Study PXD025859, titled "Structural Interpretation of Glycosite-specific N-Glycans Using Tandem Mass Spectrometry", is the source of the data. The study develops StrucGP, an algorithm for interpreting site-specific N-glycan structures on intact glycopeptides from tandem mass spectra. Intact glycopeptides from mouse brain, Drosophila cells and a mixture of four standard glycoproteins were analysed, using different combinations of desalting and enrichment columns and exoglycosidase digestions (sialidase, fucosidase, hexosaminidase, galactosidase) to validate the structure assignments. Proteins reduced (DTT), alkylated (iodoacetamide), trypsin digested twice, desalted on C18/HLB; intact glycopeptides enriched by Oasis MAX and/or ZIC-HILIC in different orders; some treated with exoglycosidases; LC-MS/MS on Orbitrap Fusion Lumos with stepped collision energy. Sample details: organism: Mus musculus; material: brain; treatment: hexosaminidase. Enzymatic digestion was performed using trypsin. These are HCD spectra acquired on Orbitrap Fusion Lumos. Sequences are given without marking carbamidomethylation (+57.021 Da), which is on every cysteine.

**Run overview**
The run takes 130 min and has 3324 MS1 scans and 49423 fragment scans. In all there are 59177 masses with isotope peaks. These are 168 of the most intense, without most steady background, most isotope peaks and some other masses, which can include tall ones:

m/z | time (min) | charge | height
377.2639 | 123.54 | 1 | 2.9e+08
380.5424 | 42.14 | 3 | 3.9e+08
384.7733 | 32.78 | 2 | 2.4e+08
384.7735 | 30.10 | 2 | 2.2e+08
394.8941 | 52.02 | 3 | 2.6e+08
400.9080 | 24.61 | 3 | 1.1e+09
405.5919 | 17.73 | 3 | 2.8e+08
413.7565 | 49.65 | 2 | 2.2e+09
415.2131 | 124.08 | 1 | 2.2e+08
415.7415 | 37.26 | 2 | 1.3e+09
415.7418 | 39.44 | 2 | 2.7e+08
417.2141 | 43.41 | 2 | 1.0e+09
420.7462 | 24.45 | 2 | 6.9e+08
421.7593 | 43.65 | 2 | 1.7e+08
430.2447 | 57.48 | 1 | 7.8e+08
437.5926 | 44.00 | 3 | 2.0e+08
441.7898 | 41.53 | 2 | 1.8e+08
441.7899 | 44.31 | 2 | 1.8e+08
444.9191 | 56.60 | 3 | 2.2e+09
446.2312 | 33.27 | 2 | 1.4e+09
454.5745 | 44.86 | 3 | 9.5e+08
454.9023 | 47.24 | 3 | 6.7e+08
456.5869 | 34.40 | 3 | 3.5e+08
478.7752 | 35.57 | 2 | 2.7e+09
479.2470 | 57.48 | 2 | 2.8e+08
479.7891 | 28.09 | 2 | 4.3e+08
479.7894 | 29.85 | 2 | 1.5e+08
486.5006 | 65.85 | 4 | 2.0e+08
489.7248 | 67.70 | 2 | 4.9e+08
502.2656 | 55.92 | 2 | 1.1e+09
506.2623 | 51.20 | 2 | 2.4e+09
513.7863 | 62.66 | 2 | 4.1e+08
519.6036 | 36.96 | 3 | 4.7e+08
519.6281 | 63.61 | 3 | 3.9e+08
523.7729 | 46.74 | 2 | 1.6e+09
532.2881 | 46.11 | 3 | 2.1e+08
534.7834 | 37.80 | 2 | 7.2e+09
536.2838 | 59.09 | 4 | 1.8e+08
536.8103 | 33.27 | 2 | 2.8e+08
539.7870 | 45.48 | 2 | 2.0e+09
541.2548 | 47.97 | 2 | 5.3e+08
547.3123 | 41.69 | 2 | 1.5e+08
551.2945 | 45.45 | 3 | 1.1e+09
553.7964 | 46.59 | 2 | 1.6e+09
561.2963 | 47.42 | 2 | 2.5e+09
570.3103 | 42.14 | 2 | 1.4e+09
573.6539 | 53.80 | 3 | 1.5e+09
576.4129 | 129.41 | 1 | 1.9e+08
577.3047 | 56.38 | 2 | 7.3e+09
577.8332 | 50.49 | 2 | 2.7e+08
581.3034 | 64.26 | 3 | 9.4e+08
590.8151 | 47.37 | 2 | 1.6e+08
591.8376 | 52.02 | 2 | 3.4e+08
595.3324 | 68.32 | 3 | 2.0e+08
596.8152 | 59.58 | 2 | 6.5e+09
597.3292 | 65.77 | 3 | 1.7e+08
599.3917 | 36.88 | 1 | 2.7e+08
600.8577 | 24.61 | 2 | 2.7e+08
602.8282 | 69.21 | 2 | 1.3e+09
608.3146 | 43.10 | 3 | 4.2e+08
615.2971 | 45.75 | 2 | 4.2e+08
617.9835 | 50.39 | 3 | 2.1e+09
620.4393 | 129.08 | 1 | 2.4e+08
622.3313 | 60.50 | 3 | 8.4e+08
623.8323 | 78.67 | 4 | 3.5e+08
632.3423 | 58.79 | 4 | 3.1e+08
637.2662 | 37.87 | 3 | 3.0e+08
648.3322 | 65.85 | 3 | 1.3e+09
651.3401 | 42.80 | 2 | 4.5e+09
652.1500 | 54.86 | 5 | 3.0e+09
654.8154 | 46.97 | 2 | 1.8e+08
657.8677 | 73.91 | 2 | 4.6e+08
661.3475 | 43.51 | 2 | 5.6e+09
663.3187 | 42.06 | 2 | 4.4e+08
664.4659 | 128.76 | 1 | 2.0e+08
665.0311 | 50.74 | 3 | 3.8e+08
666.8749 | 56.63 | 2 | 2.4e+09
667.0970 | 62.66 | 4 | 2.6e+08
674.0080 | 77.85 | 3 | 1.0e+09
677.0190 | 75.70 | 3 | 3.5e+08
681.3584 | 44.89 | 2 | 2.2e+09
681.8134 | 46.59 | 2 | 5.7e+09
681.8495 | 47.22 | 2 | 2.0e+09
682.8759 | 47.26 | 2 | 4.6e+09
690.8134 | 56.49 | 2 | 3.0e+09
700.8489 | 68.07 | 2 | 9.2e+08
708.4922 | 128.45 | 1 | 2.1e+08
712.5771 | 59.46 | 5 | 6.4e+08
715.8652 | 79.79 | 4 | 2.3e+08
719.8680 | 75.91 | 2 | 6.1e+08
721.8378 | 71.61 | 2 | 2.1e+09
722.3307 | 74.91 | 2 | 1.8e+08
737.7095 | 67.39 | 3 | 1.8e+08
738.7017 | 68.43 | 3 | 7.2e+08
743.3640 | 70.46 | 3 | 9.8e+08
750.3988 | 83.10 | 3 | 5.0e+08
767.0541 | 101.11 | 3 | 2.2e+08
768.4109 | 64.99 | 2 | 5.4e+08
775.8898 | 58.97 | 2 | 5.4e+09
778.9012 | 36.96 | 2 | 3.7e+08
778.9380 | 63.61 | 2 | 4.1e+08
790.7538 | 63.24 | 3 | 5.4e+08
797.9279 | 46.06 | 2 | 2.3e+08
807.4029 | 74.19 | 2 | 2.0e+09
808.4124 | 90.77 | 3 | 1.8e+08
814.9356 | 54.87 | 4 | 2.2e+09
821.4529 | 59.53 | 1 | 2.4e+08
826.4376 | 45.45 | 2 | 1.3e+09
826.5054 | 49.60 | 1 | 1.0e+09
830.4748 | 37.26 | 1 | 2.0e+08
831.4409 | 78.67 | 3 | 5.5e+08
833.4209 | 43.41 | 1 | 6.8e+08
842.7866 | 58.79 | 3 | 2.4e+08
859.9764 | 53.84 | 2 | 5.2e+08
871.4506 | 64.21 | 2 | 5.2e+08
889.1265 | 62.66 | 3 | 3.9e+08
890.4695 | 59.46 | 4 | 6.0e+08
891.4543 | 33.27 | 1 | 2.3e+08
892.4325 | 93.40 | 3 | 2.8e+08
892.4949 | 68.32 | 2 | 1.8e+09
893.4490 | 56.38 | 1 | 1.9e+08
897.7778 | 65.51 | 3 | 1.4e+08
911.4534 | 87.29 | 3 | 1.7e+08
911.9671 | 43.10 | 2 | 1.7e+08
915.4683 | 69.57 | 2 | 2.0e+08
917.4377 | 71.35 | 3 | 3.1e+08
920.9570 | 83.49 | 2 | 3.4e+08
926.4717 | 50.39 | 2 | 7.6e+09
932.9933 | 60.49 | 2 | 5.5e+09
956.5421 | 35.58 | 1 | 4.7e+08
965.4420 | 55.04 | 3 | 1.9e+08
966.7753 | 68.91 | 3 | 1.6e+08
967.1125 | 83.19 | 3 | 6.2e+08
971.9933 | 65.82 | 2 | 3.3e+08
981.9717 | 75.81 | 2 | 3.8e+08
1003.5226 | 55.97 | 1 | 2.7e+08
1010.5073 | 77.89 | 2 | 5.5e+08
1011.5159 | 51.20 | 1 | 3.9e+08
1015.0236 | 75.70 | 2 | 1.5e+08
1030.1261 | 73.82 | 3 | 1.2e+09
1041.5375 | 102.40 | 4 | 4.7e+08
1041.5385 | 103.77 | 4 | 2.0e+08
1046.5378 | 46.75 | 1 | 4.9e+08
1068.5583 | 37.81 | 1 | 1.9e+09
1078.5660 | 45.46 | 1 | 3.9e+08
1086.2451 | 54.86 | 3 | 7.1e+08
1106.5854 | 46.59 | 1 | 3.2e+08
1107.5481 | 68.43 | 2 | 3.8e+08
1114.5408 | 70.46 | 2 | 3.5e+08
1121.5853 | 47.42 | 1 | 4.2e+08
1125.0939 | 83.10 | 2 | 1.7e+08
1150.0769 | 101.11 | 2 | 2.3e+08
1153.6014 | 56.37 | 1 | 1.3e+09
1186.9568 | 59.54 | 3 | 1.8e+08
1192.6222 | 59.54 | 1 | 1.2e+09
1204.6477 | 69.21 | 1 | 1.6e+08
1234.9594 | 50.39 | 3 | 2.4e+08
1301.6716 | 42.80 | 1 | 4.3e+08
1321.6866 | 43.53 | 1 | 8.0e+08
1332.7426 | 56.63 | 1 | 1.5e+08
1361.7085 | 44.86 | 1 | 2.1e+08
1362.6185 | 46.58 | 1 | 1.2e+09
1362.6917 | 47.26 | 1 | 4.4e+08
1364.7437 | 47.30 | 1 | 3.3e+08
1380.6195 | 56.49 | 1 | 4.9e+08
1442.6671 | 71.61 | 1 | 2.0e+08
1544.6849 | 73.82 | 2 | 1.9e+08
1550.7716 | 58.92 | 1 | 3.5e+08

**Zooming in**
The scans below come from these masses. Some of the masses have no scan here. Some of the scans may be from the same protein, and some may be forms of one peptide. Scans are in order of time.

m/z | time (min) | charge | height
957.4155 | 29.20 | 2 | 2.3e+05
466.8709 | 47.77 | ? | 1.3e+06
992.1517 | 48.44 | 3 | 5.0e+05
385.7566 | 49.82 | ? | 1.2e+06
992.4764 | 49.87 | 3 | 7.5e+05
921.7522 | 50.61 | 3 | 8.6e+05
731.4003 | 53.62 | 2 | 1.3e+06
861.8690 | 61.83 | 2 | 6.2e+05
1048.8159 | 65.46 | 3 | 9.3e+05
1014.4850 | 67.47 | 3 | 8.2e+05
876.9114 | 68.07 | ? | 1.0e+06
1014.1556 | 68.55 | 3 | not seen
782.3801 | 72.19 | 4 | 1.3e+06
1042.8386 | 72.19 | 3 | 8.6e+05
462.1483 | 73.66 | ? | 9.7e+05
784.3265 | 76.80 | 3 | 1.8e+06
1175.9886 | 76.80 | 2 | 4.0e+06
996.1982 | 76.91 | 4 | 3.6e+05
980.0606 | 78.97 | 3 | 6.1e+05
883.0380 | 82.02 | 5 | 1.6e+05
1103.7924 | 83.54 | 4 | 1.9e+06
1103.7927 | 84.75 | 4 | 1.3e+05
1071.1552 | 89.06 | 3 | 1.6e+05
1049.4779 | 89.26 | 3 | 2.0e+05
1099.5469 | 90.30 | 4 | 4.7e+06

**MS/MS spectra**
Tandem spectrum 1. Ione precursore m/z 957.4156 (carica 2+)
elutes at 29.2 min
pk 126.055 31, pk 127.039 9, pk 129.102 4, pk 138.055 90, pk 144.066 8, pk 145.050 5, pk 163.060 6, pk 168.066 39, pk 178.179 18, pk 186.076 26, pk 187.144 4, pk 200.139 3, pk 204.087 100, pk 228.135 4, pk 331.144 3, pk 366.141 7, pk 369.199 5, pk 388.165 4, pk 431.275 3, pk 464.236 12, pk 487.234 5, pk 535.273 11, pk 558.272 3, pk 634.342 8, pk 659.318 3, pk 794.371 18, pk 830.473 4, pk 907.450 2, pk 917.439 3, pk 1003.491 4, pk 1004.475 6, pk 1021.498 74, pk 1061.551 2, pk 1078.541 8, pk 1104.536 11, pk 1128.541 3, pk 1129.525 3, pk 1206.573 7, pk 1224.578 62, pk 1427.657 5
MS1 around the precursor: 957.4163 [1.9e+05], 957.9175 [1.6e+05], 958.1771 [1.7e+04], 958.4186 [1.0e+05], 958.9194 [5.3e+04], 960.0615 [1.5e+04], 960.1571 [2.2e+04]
Top hit: N[+892.3172]ICVATSEK
Probability: 90%
Fragment ions:
129.102 y1-18
138.055 HexNAc fragment
144.066 HexNAc fragment
168.066 HexNAc-2H2O
186.076 HexNAc-H2O
200.139 a2
204.087 HexNAc
228.135 b2
331.144 internal CVA
366.141 HexHexNAc
388.165 b3
464.236 y4
487.234 b4
535.273 y5
558.272 b5
634.342 y6
659.318 b6
794.371 y7
907.450 y8
1021.498 Y0
1224.578 Y1
1427.657 Y2

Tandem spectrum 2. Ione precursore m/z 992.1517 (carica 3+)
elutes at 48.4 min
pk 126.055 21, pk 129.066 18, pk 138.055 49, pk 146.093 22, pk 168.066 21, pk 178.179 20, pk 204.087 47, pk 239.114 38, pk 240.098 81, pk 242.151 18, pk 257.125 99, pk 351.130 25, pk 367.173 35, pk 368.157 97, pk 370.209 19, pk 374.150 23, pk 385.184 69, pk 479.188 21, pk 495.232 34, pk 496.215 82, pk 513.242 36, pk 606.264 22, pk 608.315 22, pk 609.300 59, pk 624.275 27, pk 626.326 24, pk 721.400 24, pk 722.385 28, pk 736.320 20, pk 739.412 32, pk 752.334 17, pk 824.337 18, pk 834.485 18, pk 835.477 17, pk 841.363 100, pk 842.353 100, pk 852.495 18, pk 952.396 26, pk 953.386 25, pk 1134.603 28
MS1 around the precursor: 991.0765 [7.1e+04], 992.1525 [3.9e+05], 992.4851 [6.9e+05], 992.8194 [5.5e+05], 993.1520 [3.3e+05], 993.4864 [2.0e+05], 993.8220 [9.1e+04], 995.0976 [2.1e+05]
Top hit: QQQQLLIQQQQQQQQQQPQQNHMS via the M+1 peak
Probability: 30%
Close rivals: QQQQLLIQQQQQQQQQQPQQN[+0.9840]HMS, probability 10%; QQQQLLIQQQQQQ[+0.9840]QQQQPQQNHMS, probability 5%; QQQQLLIQQQQQQQ[+0.9840]QQQPQQNHMS, probability 5%
Fragment ions (best match):
239.114 b2-18
240.098 b2-17
242.151 internal QL
257.125 b2
367.173 b3-18
368.157 b3-17
370.209 internal QQL
374.150 y3
385.184 b3
495.232 b4-18
496.215 b4-17
513.242 b4
608.315 b5-18
609.300 b5-17
626.326 b5
721.400 b6-18
722.385 b6-17
736.320 internal PQQNHM
739.412 b6
824.337 y7-17
834.485 b7-18
841.363 y7
852.495 b7
952.396 y8-17

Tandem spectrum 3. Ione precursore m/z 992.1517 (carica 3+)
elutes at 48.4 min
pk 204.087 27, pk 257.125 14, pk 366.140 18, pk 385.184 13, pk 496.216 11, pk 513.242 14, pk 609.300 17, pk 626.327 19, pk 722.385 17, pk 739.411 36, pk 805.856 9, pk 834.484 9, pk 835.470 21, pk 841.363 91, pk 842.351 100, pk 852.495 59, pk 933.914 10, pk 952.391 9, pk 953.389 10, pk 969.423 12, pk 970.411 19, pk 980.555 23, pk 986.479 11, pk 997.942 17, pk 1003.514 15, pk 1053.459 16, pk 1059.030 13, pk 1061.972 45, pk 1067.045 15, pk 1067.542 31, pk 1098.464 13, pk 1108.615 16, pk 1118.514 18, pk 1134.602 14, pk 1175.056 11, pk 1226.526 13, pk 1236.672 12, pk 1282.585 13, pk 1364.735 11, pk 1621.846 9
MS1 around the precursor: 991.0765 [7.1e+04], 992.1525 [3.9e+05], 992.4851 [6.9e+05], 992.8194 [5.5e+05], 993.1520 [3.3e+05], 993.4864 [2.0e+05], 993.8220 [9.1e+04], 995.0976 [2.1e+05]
Top hit: QQQQLLIQQQQQQQQQQPQQN[+0.9840]HMS
Probability: 40%
Close rivals: QQQQLLIQQQQQQQQQQPQQ[+0.9840]NHMS, probability 25%; QQQQLLIQQQQQQQQQQPQ[+0.9840]QNHMS, probability 15%; QQQQLLIQQQQQQQQQ[+0.9840]QPQQNHMS, probability 10%
Fragment ions (best match):
257.125 b2
385.184 b3
496.216 b4-17
513.242 b4
609.300 b5-17
626.327 b5
722.385 b6-17
739.411 b6
805.856 y13^2+
834.484 b7-18
835.470 b7-17
842.351 y7
852.495 b7
933.914 y15^2+
952.391 y8-18
953.389 y8-17
970.411 y8
980.555 b8
986.479 precursor-17^3+
997.942 y16^2+
1053.459 y17-17^2+
1061.972 y17^2+
1098.464 y9
1108.615 b9
1118.514 y18^2+
1175.056 y19^2+
1226.526 y10
1236.672 b10
1364.735 b11

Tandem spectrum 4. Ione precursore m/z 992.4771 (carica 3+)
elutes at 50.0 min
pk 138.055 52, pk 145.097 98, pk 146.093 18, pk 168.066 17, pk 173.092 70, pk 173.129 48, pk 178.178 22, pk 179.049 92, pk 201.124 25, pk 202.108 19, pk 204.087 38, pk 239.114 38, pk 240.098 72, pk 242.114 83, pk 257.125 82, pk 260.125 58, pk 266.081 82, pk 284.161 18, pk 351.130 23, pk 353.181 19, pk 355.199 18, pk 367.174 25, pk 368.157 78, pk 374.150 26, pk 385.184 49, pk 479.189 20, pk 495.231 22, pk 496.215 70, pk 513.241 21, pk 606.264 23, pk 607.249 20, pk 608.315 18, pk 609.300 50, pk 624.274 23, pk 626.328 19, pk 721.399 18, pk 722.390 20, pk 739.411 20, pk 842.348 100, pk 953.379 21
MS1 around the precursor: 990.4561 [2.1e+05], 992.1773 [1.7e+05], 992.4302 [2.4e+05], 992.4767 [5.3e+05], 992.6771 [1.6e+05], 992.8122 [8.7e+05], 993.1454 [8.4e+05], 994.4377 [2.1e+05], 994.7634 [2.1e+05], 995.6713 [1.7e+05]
Top hit: QQQQLLIQQQQQQ[+0.9840]QQQQPQQN[+0.9840]HMS
Probability: 10%
Close rivals: QQQQLLIQQQQQQQQ[+0.9840]QQPQQN[+0.9840]HMS, probability 10%; QQQQLLIQQQQQQQ[+0.9840]QQQPQQN[+0.9840]HMS, probability 10%; QQQQLLIQQQQQ[+0.9840]QQQQQPQQN[+0.9840]HMS, probability 10%
Fragment ions (best match):
239.114 b2-18
240.098 b2-17
257.125 b2
367.174 b3-18
368.157 b3-17
374.150 y3
385.184 b3
495.231 b4-18
496.215 b4-17
513.241 b4
606.264 internal PQQN[+0.9840]H
608.315 b5-18
609.300 b5-17
626.328 b5
721.399 b6-18
722.390 b6-17
739.411 b6
842.348 y7
953.379 y8-17

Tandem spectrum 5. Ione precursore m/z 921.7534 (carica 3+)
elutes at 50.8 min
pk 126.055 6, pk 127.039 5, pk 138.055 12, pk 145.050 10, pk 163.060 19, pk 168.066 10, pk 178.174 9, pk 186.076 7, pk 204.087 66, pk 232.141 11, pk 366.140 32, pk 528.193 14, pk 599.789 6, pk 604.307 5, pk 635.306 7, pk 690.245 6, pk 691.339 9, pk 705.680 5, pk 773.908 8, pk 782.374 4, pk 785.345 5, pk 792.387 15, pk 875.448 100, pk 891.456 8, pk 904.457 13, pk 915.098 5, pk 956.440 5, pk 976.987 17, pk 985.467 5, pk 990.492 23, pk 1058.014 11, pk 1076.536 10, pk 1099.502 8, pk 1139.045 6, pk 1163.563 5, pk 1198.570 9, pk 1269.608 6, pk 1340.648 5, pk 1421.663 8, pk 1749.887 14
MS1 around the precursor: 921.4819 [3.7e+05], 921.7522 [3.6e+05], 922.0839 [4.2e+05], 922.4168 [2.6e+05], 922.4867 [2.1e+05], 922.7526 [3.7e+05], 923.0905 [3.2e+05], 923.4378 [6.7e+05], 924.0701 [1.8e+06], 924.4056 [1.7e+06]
Top hit: TEGSRFQDCVNEAASQEGDKPQGPR
Probability: 60%
Fragment ions:
599.789 y11^2+
635.306 y12^2+
1198.570 y11
1269.608 y12
1340.648 y13

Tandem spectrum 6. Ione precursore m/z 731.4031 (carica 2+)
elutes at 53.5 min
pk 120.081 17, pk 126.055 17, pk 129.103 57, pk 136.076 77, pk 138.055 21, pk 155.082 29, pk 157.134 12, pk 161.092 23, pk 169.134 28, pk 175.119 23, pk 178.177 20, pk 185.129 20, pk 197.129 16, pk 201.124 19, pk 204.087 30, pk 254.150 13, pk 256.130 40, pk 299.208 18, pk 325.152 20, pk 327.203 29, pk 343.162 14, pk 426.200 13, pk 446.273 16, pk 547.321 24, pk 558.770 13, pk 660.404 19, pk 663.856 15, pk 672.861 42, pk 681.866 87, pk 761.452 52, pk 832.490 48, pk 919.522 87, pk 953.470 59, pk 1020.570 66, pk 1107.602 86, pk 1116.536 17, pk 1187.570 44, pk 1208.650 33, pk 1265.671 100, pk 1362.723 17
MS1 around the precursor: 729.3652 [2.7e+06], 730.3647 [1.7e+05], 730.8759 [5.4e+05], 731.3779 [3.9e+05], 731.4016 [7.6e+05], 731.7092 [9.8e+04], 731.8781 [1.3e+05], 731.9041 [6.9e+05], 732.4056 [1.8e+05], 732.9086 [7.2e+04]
Top hit: VPGTSTSATLTGLTR
Probability: 99%
Fragment ions:
155.082 internal PG
169.134 a2
175.119 y1
197.129 b2
254.150 b3
256.130 internal PGT
343.162 internal PGTS
446.273 y4
547.321 y5
660.404 y6
672.861 y14-18^2+
681.866 y14^2+
761.452 y7
832.490 y8
919.522 y9
1020.570 y10
1107.602 y11
1208.650 y12
1265.671 y13
1362.723 y14

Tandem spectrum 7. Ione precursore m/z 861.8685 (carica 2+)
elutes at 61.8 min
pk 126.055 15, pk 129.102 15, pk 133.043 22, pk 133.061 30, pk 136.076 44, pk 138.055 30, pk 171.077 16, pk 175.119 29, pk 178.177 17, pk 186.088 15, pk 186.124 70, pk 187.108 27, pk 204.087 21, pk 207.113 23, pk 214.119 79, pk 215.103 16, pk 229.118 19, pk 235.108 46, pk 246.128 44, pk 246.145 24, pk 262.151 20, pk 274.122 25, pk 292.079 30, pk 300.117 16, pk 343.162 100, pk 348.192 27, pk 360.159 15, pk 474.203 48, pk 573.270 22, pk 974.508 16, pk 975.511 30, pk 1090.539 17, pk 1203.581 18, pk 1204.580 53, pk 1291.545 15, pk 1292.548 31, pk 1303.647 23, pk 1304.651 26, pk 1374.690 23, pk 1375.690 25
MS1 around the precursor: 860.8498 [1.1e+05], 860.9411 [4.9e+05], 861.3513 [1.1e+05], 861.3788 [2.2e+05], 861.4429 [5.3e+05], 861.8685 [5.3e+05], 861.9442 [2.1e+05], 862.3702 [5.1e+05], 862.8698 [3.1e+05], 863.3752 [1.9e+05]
Top hit: NVEMVEGNQGQMCIN
Probability: 90%
Fragment ions:
133.043 immonium C(cam)
133.061 y1
186.124 a2
214.119 b2
229.118 y2-17
246.145 y2
343.162 b3
360.159 internal VEM
474.203 b4
573.270 b5

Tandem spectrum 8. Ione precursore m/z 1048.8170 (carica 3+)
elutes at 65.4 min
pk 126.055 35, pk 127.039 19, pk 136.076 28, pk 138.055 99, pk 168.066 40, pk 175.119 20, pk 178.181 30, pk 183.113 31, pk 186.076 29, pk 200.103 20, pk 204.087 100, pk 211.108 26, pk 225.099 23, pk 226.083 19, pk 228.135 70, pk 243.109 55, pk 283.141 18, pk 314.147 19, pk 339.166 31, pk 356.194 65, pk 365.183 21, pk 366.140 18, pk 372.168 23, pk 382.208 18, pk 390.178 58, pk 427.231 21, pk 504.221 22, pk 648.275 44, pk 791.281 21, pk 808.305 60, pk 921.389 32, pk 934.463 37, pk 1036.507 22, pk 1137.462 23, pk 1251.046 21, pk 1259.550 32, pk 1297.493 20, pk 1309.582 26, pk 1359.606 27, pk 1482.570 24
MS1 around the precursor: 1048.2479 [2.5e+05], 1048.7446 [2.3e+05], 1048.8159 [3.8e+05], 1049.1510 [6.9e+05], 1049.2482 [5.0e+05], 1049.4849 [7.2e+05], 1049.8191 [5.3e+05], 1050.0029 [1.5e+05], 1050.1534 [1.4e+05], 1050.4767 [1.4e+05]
Top hit: LNQATVTSNRPGLFYGQCSEICGSNHSF
Probability: 90%
Fragment ions:
136.076 immonium Y
200.103 internal QA
211.108 b2-17
225.099 internal HS
228.135 b2
243.109 internal NQ
314.147 internal NQA
339.166 b3-17
356.194 b3
372.168 y3-18
390.178 y3
427.231 b4
504.221 y4
648.275 y6
791.281 y7-17
808.305 y7
921.389 y8
1137.462 y10
1251.046 y22-17^2+
1259.550 y22^2+
1297.493 y11
1359.606 y24^2+
1482.570 y13

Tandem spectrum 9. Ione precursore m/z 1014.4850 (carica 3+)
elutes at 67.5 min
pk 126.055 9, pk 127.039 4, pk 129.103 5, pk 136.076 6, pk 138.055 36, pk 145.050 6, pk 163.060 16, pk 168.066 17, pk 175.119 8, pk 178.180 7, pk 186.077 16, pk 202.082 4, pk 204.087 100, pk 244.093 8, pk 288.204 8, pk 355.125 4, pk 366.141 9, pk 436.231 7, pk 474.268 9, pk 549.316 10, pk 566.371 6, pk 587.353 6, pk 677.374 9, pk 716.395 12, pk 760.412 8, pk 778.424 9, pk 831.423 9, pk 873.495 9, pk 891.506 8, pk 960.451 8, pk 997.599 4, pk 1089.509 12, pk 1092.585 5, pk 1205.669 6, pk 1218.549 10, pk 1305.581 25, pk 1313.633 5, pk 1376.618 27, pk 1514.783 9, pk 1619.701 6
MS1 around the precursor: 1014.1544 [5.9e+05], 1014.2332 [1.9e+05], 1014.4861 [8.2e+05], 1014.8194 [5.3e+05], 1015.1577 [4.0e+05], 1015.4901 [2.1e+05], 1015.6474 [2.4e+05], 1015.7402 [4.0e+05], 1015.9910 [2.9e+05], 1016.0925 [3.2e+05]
Top hit: AVQHLQTISNLSEN[+0.9840]QASEEEDELGELR via the M+1 peak
Probability: 70%
Close rivals: AVQHLQTISNLSENQ[+0.9840]ASEEEDELGELR via the M+1 peak, probability 20%
Fragment ions (best match):
175.119 y1
202.082 internal SN
244.093 internal N[+0.9840]Q
288.204 y2
436.231 b4
474.268 y4
549.316 b5
587.353 y5
677.374 b6
716.395 y6
760.412 b7-18
778.424 b7
831.423 y7
873.495 b8-18
891.506 b8
1089.509 y9
1092.585 b10
1205.669 b11
1218.549 y10
1305.581 y11
1376.618 y12
1619.701 y14

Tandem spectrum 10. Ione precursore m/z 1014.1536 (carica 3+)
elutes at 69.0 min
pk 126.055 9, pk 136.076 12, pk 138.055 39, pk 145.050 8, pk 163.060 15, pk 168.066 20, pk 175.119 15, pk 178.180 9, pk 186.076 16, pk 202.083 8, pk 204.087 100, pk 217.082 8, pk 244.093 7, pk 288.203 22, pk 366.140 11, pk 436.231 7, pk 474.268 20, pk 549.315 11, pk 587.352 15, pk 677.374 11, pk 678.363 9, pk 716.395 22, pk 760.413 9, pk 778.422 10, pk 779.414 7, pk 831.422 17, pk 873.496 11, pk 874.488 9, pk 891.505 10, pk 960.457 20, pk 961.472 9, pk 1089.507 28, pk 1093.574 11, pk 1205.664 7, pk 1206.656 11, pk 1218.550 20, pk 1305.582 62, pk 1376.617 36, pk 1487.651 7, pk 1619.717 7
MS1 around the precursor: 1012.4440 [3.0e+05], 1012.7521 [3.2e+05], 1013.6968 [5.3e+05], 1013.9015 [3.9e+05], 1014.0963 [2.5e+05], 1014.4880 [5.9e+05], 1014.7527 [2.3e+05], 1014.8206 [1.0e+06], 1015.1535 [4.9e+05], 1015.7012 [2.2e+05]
Top hit: AVQHLQTISN[+0.9840]LSENQASEEEDELGELR
Probability: 60%
Close rivals: AVQHLQTISNLSEN[+0.9840]QASEEEDELGELR, probability 20%; AVQHLQTISNLSENQ[+0.9840]ASEEEDELGELR, probability 10%
Fragment ions (best match):
175.119 y1
217.082 internal SE
244.093 internal EN
288.203 y2
436.231 b4
474.268 y4
549.315 b5
587.352 y5
677.374 b6
716.395 y6
760.413 b7-18
778.422 b7
831.422 y7
873.496 b8-18
891.505 b8
960.457 y8
1089.507 y9
1093.574 b10
1206.656 b11
1218.550 y10
1305.582 y11
1376.617 y12
1487.651 y13-17

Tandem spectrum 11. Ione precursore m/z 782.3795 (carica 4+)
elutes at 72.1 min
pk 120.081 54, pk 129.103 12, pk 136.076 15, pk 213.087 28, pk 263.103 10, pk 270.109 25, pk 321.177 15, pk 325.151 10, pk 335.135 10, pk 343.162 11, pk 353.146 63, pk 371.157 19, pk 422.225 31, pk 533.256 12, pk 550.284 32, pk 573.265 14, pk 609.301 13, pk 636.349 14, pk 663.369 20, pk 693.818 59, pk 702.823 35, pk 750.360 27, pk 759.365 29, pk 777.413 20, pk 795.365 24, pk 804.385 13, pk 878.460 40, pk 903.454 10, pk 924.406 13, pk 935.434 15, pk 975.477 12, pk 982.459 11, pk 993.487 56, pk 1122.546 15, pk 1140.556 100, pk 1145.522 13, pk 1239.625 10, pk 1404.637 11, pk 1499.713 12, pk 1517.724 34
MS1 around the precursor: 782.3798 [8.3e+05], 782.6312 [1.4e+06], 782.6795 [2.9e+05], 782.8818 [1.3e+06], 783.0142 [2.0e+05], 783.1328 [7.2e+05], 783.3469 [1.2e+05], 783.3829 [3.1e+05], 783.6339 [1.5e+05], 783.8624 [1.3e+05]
Top hit: KGDVVHCWYTGTLPDGTVFDTNIQTSSK
Probability: 99%
Fragment ions:
120.081 immonium F
129.103 y1-18
136.076 immonium Y
213.087 internal PD
263.103 internal FD
270.109 internal PDG
321.177 y3
371.157 internal PDGT
422.225 y4
533.256 y5-17
550.284 y5
573.265 b9^2+
636.349 b6
663.369 y6
693.818 b12-18^2+
702.823 b12^2+
759.365 b13^2+
777.413 y7
878.460 y8
903.454 y17-18^2+
935.434 b17-18^2+
975.477 y9-18
982.459 b8
993.487 y9
1122.546 y10-18
1140.556 y10
1145.522 b9
1239.625 y11
1404.637 b12
1499.713 y27^2+
1517.724 b13

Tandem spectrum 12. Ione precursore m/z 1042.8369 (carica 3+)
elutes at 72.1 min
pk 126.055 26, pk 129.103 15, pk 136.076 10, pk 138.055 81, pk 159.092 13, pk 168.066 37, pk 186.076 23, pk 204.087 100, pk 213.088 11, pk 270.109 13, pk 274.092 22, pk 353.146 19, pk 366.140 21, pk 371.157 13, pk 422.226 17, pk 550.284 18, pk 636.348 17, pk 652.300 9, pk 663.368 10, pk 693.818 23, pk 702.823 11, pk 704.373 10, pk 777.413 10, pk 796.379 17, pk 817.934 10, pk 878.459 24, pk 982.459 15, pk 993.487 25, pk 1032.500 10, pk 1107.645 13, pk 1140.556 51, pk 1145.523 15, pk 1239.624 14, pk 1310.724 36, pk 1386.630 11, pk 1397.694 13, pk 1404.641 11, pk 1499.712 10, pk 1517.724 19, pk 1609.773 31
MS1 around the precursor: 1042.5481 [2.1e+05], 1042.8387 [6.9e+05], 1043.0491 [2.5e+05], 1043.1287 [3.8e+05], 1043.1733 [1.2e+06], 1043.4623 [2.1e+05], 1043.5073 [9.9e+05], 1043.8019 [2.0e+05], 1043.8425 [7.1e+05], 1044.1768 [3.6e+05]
Same neutral mass as scan 11, at another charge and at about the same time. Shared peaks include scan 11's y5, y6, y7, y8, y9, y10, y11 and y27^2+.
Top hit: KGDVVHCWYTGTLPDGTVFDTNIQTSSK
Probability: 99%
Fragment ions:
129.103 y1-18
136.076 immonium Y
159.092 immonium W
213.088 internal PD
270.109 internal PDG
371.157 internal PDGT
422.226 y4
550.284 y5
636.348 b6
652.300 b11^2+
663.368 y6
693.818 b12-18^2+
702.823 b12^2+
777.413 y7
796.379 b7
878.459 y8
982.459 b8
993.487 y9
1140.556 y10
1145.523 b9
1239.624 y11
1386.630 b12-18
1397.694 y13
1404.641 b12
1499.712 y27^2+
1517.724 b13
1609.773 y15

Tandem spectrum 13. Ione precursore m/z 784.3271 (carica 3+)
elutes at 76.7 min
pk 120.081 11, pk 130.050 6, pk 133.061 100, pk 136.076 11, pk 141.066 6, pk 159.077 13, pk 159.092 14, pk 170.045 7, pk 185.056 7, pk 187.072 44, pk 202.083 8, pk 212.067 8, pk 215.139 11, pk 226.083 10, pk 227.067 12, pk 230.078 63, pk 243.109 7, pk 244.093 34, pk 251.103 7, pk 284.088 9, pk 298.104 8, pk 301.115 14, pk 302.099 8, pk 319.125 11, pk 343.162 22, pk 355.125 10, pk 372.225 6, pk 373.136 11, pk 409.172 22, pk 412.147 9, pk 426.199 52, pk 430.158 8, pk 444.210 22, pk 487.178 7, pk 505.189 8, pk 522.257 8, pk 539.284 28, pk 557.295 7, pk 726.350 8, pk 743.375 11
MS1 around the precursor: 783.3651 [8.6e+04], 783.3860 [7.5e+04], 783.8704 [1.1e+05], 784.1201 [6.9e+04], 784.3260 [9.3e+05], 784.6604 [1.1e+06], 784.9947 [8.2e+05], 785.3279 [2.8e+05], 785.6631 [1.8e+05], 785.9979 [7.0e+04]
Top hit: DNLTLWTSENQGDEGDAGEGEN
Probability: 90%
Fragment ions:
133.061 y1
159.077 internal EG-28
159.092 immonium W
187.072 internal EG
202.083 a2
212.067 b2-18
215.139 internal LT
230.078 b2
243.109 internal NQ
244.093 y2-18
301.115 y3-18
302.099 y3-17
319.125 y3
343.162 b3
373.136 internal EGDA
426.199 b4-18
430.158 y4-18
444.210 b4
487.178 y5-18
505.189 y5
539.284 b5-18
557.295 b5
726.350 b6-17
743.375 b6

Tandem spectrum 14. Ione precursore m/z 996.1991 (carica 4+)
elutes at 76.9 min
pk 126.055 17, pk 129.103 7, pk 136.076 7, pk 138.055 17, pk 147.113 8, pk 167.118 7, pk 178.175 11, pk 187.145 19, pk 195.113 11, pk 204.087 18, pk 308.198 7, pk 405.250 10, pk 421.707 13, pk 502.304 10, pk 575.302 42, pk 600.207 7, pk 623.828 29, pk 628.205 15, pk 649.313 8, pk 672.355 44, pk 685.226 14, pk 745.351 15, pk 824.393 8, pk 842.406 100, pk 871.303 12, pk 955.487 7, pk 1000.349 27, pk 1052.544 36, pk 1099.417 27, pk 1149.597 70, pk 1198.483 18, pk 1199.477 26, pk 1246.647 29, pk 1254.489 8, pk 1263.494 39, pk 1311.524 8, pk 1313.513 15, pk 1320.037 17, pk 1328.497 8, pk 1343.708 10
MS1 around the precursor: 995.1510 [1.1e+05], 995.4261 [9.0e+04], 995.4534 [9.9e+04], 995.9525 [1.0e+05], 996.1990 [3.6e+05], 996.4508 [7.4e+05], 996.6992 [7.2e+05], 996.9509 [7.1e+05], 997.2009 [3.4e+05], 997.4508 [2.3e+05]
Top hit: DDMEHGWEVVDSNDSASQHQEELPPPPLPPGWEEK
Probability: 90%
Fragment ions:
129.103 y1-18
147.113 y1
167.118 internal PP-28
195.113 internal PP
308.198 internal LPP
405.250 internal LPPP
421.707 y7^2+
502.304 internal PPPPL
575.302 y10^2+
600.207 a5
623.828 y11^2+
628.205 b5
672.355 y12^2+
685.226 b6
745.351 y6
824.393 y7-18
842.406 y7
871.303 b7
955.487 y8
1000.349 b8
1052.544 y9
1099.417 b9
1149.597 y10
1198.483 b10
1246.647 y11
1254.489 b22-18^2+
1263.494 b22^2+
1311.524 b23-17^2+
1313.513 b11
1320.037 b23^2+
1343.708 y12

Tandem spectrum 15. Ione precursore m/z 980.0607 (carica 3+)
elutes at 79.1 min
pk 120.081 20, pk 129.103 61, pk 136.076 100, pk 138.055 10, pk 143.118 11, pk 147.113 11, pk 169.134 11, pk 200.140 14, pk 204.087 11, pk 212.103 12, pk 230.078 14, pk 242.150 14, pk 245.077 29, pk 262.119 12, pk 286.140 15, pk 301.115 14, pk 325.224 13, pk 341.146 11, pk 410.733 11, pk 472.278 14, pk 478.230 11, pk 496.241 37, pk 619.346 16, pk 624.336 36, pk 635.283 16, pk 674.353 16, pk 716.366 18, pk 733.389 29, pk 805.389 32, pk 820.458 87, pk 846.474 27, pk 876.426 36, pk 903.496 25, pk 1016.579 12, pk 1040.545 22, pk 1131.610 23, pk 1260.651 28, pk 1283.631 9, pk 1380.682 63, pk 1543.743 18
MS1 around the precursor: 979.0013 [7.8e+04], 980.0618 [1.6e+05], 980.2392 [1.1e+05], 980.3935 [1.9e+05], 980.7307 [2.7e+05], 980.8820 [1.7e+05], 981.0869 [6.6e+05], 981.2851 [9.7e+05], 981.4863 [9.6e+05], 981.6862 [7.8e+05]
Top hit: EDIGDEDEGEEDEEEDNLAGIMAEER
Probability: 60%
Fragment ions:
245.077 b2
635.283 y5
805.389 y7
876.426 y8

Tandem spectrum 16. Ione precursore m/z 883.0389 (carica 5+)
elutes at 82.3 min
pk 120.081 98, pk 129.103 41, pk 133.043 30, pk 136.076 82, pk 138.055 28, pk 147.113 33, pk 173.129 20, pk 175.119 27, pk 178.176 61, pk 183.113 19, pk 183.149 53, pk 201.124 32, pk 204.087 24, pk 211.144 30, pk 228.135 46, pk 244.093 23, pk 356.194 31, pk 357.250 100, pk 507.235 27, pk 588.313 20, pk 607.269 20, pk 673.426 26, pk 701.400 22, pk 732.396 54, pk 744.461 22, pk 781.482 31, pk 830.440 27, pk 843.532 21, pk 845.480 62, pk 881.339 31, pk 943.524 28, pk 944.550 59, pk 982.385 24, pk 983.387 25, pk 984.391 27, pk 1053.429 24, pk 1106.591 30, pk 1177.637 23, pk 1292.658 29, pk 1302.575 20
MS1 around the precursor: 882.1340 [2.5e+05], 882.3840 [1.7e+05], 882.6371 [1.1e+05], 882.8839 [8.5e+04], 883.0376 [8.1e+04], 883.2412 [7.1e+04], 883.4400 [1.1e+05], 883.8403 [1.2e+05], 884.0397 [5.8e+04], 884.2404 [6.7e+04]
Top hit: LNQATVTSNRPGLFYGQCSEICGSNHSFMPIVLEM[+15.9949]VPLK
Probability: 60%
Fragment ions:
120.081 immonium F
129.103 y1-18
133.043 immonium C(cam)
136.076 immonium Y
147.113 y1
228.135 b2
356.194 b3
357.250 y3
732.396 y6
781.482 y7-64
845.480 y7
944.550 y8

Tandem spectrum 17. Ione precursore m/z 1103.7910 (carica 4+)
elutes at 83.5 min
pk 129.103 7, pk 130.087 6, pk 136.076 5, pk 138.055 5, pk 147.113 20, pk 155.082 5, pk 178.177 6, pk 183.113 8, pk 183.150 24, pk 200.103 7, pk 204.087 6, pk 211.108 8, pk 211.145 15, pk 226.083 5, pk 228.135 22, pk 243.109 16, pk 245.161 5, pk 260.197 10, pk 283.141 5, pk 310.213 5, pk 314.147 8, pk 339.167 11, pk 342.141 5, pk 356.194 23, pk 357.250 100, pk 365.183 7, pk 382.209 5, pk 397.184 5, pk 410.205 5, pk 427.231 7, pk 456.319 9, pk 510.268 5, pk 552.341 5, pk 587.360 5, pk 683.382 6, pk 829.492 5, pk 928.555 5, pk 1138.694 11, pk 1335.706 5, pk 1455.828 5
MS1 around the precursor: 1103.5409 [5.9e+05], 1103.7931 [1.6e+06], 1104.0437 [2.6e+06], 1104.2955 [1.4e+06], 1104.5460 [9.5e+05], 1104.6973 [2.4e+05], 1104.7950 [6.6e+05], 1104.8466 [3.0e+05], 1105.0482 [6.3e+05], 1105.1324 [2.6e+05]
Top hit: LNQATVTSNRPGLFYGQCSEICGSNHSFM[+15.9949]PIVLEMVPLK via the M+1 peak
Probability: 25%
Close rivals: LNQATVTSNRPGLFYGQCSEICGSN[+0.9840]HSFM[+15.9949]PIVLEMVPLK, probability 25%; LNQATVTSN[+0.9840]RPGLFYGQCSEICGSNHSFM[+15.9949]PIVLEMVPLK, probability 15%; LNQATVTSNRPGLFYGQ[+0.9840]CSEICGSNHSFM[+15.9949]PIVLEMVPLK, probability 10%
Fragment ions (best match):
129.103 y1-18
130.087 y1-17
136.076 immonium Y
147.113 y1
155.082 internal PG
183.150 internal PI-28
200.103 internal QA
211.108 b2-17
211.145 internal PI
228.135 b2
243.109 internal NQ
260.197 y2
310.213 internal PIV
314.147 internal NQA
339.167 b3-17
356.194 b3
357.250 y3
410.205 b4-17
427.231 b4
456.319 y4
510.268 b5-18
552.341 internal PIVLE
587.360 y5
683.382 internal PIVLEM
829.492 y7
928.555 y8
1138.694 y10
1335.706 b13-17
1455.828 y13-64

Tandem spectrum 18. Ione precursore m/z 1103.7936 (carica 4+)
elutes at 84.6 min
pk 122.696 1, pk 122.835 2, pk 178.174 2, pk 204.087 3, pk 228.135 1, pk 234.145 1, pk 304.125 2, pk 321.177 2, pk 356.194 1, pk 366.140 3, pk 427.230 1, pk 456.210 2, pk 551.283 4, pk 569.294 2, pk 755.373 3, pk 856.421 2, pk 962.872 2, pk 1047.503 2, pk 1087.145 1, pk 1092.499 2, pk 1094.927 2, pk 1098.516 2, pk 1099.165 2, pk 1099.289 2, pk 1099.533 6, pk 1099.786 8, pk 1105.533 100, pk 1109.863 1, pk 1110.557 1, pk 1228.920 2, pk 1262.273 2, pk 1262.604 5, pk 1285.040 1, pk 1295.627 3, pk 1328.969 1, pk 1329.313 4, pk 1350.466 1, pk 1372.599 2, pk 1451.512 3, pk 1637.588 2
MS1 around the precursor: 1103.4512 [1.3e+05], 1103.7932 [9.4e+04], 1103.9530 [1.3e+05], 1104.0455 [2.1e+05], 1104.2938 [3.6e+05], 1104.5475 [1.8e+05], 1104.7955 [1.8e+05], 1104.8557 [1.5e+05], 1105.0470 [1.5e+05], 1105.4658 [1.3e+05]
Top hit: LNQATVTSNRPGLFYGQCSEICGSNHSFMPIVLEM[+15.9949]VPLK via the M+1 peak
Probability: 45%
Fragment ions:
228.135 b2
356.194 b3
427.230 b4
1099.289 precursor-17^4+
1099.533 precursor-17^4+ isotope
1099.786 precursor-17^4+ 2nd isotope
1262.273 y33^3+
1262.604 y33^3+ isotope
1328.969 y35^3+
1329.313 y35^3+ isotope

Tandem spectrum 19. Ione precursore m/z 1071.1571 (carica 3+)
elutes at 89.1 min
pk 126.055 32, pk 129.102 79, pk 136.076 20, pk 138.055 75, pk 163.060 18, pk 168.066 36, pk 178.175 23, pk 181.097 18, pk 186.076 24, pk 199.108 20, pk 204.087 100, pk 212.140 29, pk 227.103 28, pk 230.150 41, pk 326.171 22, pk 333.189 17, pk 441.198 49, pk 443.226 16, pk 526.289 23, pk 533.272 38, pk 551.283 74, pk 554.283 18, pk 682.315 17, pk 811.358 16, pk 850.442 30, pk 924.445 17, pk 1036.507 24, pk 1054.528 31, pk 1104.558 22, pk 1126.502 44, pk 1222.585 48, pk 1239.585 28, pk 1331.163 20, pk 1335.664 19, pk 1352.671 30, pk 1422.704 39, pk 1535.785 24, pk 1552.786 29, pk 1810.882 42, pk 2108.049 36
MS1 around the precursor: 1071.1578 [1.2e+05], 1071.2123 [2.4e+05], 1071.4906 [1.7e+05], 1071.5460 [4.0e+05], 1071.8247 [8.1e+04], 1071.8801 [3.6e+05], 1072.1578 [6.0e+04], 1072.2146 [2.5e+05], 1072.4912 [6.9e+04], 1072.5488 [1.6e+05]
Top hit: not identified

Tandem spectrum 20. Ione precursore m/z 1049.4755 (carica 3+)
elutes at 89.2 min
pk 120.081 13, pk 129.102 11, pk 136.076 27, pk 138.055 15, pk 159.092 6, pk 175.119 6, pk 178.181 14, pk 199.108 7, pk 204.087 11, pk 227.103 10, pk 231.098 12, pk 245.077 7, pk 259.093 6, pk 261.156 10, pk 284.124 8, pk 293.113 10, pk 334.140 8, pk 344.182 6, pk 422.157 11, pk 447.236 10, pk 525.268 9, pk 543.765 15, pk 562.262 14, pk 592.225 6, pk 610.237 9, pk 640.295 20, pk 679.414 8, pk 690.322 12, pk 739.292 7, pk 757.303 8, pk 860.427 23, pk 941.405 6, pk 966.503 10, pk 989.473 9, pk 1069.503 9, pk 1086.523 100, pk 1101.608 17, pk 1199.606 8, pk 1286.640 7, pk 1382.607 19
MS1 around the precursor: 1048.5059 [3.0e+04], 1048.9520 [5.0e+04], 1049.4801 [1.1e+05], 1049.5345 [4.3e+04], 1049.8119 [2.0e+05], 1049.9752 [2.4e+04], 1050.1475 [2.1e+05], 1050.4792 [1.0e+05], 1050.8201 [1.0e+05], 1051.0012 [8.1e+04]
Top hit: STYEEFVEGTGSLDEDTSLPEGLQDWNK
Probability: 90%
Fragment ions:
120.081 immonium F
129.102 y1-18
136.076 immonium Y
159.092 immonium W
199.108 internal PE-28
227.103 internal PE
231.098 internal EE-28
245.077 internal DE
259.093 internal EE
261.156 y2
284.124 internal PEG
293.113 internal YE
334.140 b3-18
422.157 internal YEE
447.236 y3
525.268 internal PEGLQ
543.765 y9^2+
562.262 y4
592.225 b5-18
610.237 b5
640.295 internal PEGLQD
690.322 y5
739.292 b6-18
757.303 b6
860.427 y7
989.473 y8
1069.503 y9-17
1086.523 y9
1199.606 y10
1286.640 y11
1382.607 b13-18

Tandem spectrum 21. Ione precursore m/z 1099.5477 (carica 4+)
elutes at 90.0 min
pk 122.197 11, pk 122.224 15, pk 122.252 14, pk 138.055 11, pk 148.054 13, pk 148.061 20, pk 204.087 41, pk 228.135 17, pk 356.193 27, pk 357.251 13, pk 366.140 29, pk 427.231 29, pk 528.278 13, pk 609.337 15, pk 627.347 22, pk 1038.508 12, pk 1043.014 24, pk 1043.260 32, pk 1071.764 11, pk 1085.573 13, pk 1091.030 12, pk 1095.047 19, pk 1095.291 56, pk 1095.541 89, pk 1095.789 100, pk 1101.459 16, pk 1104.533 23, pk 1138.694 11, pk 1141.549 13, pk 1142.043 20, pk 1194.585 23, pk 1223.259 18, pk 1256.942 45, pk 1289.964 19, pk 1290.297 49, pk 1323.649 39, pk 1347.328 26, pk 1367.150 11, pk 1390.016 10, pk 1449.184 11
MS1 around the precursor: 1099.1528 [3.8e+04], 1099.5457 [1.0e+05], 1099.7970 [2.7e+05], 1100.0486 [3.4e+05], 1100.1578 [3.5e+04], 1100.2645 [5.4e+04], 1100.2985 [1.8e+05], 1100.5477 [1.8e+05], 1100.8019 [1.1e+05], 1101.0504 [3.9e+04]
Against scan 8, the neutral mass is about 1250.73 Da heavier. Recurring here: scan 8's b2, b3 and b4.
Top hit: LNQATVTSNRPGLFYGQCSEICGSNHSFMPIVLEMVPLK
Probability: 90%
Fragment ions:
228.135 b2
356.193 b3
357.251 y3
427.231 b4
528.278 b5
609.337 b6-18
627.347 b6
1085.573 b10
1095.047 precursor-18^4+
1095.291 precursor-17^4+
1095.541 precursor-17^4+ isotope
1095.789 precursor-17^4+ 2nd isotope
1138.694 y10
1194.585 y21^2+
1223.259 y32^3+
1256.942 y33^3+
1289.964 y34^3+
1290.297 y34^3+ isotope
1323.649 y35^3+
1347.328 y36^3+
1367.150 y24^2+
1390.016 y37^3+

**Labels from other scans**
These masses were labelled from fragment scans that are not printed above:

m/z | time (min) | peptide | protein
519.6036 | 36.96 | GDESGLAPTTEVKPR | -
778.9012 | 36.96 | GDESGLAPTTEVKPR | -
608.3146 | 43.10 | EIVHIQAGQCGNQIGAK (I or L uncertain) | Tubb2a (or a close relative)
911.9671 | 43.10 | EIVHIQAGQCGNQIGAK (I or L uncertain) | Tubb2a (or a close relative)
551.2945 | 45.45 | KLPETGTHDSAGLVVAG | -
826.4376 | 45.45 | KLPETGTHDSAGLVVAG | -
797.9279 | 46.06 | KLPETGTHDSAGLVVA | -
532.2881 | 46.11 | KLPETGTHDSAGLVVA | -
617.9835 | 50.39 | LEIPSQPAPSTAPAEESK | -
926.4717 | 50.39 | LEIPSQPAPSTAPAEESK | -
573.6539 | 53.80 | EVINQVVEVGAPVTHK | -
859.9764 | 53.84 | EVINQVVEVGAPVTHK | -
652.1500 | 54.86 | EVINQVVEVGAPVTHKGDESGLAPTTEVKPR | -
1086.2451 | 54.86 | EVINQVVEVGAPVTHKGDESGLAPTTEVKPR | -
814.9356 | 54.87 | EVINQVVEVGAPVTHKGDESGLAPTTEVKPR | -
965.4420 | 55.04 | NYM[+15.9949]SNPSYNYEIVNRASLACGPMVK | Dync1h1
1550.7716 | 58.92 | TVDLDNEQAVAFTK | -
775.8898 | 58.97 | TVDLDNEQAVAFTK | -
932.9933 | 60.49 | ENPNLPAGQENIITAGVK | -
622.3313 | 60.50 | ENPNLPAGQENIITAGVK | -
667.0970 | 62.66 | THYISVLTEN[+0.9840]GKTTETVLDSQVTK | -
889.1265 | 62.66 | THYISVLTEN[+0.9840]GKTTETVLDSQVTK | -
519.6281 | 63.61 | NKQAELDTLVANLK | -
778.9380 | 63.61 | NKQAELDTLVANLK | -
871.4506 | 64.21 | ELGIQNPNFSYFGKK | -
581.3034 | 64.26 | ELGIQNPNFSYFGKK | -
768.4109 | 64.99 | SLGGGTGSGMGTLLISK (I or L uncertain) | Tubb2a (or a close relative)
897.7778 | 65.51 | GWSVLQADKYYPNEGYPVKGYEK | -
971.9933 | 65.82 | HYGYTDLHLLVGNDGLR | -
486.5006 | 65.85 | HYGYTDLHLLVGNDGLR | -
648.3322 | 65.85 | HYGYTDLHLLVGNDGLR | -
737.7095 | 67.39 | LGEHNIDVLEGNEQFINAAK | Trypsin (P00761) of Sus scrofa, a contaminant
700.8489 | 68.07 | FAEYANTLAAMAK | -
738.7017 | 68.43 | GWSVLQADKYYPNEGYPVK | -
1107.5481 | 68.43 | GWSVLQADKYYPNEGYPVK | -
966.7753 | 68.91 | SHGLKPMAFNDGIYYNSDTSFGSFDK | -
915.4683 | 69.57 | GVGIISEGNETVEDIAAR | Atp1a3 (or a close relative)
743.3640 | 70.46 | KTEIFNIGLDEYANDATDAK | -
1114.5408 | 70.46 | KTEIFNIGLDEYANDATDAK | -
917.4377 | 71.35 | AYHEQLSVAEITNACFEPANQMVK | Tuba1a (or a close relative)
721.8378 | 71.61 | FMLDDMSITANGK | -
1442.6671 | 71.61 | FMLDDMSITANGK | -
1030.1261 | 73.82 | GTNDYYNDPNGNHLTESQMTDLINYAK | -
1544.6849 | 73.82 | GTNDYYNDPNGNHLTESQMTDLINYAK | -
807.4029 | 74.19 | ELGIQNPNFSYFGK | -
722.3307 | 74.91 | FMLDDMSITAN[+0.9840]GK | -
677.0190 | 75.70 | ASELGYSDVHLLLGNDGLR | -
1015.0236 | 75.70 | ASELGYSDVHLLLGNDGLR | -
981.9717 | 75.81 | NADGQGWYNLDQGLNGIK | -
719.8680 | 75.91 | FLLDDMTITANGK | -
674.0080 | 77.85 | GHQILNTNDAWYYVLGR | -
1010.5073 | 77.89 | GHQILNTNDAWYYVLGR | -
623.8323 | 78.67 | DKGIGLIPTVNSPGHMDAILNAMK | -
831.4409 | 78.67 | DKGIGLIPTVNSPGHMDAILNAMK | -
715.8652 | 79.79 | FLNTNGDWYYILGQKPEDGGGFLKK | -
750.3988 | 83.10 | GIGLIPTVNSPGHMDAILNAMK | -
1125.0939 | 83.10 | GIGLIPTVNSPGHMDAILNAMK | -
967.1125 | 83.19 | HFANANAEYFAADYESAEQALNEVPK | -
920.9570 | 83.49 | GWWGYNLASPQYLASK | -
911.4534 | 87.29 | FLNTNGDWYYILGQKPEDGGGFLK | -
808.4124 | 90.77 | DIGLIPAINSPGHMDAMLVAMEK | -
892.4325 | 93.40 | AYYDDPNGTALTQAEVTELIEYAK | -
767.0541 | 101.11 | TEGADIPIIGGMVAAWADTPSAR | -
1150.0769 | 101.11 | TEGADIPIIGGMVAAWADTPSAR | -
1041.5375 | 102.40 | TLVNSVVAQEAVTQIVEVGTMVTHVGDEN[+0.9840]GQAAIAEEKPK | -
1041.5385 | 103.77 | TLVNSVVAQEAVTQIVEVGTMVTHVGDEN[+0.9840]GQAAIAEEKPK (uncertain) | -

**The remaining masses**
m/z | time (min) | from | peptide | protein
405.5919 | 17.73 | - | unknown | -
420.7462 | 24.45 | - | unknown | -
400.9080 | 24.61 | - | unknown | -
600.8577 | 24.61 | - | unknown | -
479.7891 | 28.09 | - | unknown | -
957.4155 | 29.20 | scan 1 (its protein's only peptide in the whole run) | N[+892.3172]ICVATSEK | Grm2 (rests on one peptide)
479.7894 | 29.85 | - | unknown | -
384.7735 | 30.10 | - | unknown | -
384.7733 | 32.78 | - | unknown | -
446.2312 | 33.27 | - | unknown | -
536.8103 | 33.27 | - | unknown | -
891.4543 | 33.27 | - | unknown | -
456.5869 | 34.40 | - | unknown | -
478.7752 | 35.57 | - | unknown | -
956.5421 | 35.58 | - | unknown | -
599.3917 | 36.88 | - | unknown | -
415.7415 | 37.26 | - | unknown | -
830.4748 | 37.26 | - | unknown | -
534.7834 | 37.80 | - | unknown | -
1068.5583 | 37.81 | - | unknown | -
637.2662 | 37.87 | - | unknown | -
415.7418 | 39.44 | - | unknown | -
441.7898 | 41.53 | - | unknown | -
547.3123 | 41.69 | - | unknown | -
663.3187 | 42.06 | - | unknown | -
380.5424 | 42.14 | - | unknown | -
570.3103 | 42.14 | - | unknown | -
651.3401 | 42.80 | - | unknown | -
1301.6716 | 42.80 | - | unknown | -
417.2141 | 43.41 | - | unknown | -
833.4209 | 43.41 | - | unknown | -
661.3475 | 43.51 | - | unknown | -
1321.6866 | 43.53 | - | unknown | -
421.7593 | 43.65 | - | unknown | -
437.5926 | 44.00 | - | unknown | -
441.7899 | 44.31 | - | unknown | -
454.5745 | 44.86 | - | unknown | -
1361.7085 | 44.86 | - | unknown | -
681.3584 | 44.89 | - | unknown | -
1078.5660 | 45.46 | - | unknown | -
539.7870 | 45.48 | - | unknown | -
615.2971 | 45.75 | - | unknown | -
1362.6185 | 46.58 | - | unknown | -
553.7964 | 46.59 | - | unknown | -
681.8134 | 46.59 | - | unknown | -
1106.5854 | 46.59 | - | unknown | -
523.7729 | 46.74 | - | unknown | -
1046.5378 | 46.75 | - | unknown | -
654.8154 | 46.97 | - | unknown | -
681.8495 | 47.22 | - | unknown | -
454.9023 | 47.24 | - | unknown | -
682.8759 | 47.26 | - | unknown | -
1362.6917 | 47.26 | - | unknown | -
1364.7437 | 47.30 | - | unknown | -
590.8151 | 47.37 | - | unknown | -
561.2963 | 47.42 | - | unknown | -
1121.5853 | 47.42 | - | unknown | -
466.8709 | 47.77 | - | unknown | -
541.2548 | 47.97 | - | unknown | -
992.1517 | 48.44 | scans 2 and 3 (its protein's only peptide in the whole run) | QQQQLLIQQQQQQQQQQPQQN[+0.9840]HMS (site uncertain) | Lin7a (rests on one peptide)
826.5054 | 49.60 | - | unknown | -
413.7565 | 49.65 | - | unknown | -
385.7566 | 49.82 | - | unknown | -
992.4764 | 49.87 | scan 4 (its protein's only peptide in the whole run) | QQQQLLIQQQQQQ[+0.9840]QQQQPQQN[+0.9840]HMS (only a guess) | Lin7a, if the peptide is right (rests on one peptide)
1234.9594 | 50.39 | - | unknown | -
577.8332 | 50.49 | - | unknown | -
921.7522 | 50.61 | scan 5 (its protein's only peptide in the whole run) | TEGSRFQDCVNEAASQEGDKPQGPR (uncertain) | GIMAP8, if the peptide is right (rests on one peptide)
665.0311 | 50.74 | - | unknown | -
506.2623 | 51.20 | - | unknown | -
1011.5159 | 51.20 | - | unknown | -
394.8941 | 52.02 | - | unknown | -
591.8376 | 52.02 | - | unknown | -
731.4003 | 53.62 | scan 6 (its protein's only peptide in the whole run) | VPGTSTSATLTGLTR | FN1 (rests on one peptide)
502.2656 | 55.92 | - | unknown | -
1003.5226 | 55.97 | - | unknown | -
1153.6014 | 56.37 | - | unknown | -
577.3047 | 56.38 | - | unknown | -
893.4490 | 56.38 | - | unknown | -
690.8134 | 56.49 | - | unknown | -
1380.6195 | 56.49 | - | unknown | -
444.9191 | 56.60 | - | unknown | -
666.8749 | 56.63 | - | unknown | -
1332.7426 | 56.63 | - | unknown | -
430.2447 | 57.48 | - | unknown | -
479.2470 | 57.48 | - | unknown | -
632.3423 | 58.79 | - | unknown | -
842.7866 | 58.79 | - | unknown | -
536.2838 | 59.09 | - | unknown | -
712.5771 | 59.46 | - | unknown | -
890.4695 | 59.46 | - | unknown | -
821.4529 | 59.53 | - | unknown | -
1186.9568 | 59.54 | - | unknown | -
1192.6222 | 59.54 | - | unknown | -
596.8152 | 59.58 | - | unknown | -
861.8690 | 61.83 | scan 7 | NVEMVEGNQGQMCIN | Hk1
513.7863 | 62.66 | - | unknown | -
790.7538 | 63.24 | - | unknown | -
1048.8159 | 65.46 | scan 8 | LNQATVTSNRPGLFYGQCSEICGSNHSF | Mtco2
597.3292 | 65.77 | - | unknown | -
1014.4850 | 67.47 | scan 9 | AVQHLQTISNLSEN[+0.9840]QASEEEDELGELR via the M+1 peak (uncertain) | Ppp1r1b
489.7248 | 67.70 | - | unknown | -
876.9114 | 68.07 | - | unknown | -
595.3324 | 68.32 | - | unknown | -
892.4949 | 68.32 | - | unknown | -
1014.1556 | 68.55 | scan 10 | AVQHLQTISN[+0.9840]LSENQASEEEDELGELR (site uncertain) | Ppp1r1b
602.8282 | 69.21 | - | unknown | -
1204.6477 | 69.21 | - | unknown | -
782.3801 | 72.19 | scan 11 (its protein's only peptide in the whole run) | KGDVVHCWYTGTLPDGTVFDTNIQTSSK | Fkbp3 (rests on one peptide)
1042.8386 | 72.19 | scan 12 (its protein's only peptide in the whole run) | KGDVVHCWYTGTLPDGTVFDTNIQTSSK | Fkbp3 (rests on one peptide)
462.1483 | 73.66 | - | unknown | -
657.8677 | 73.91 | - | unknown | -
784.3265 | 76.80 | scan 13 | DNLTLWTSENQGDEGDAGEGEN | Ywhab
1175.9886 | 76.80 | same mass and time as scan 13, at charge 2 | DNLTLWTSENQGDEGDAGEGEN | Ywhab
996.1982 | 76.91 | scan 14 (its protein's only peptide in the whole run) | DDMEHGWEVVDSNDSASQHQEELPPPPLPPGWEEK | Nedd4l (rests on one peptide)
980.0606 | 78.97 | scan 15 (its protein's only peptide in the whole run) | EDIGDEDEGEEDEEEDNLAGIMAEER (uncertain) | Tmx4, if the peptide is right (rests on one peptide)
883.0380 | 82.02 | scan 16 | LNQATVTSNRPGLFYGQCSEICGSNHSFMPIVLEM[+15.9949]VPLK (uncertain) | Mtco2, if the peptide is right
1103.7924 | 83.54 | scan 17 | LNQATVTSNRPGLFYGQCSEICGSNHSFM[+15.9949]PIVLEMVPLK via the M+1 peak (only a guess) | Mtco2, if the peptide is right
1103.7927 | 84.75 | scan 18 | LNQATVTSNRPGLFYGQCSEICGSNHSFMPIVLEM[+15.9949]VPLK via the M+1 peak (only a guess) | Mtco2, if the peptide is right
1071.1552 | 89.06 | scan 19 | unknown | -
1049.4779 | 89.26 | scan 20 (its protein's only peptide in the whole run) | STYEEFVEGTGSLDEDTSLPEGLQDWNK | Afg3l2 (rests on one peptide)
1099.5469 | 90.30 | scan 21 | LNQATVTSNRPGLFYGQCSEICGSNHSFMPIVLEMVPLK | Mtco2
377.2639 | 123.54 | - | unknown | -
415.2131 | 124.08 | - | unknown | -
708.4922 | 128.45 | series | likely a PEG-type polymer or detergent, in a series 44.026 Da apart in neutral mass | -
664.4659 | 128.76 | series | likely a PEG-type polymer or detergent, in a series 44.026 Da apart in neutral mass | -
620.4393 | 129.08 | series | likely a PEG-type polymer or detergent, in a series 44.026 Da apart in neutral mass | -
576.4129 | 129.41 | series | likely a PEG-type polymer or detergent, in a series 44.026 Da apart in neutral mass | -

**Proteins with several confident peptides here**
- Scans 8 and 21: 2 peptides of Cytochrome c oxidase subunit 2 (Mtco2, P00405). These scans cover residues 179-217 of its 227 residues. Scans 16, 17 and 18 may belong here too.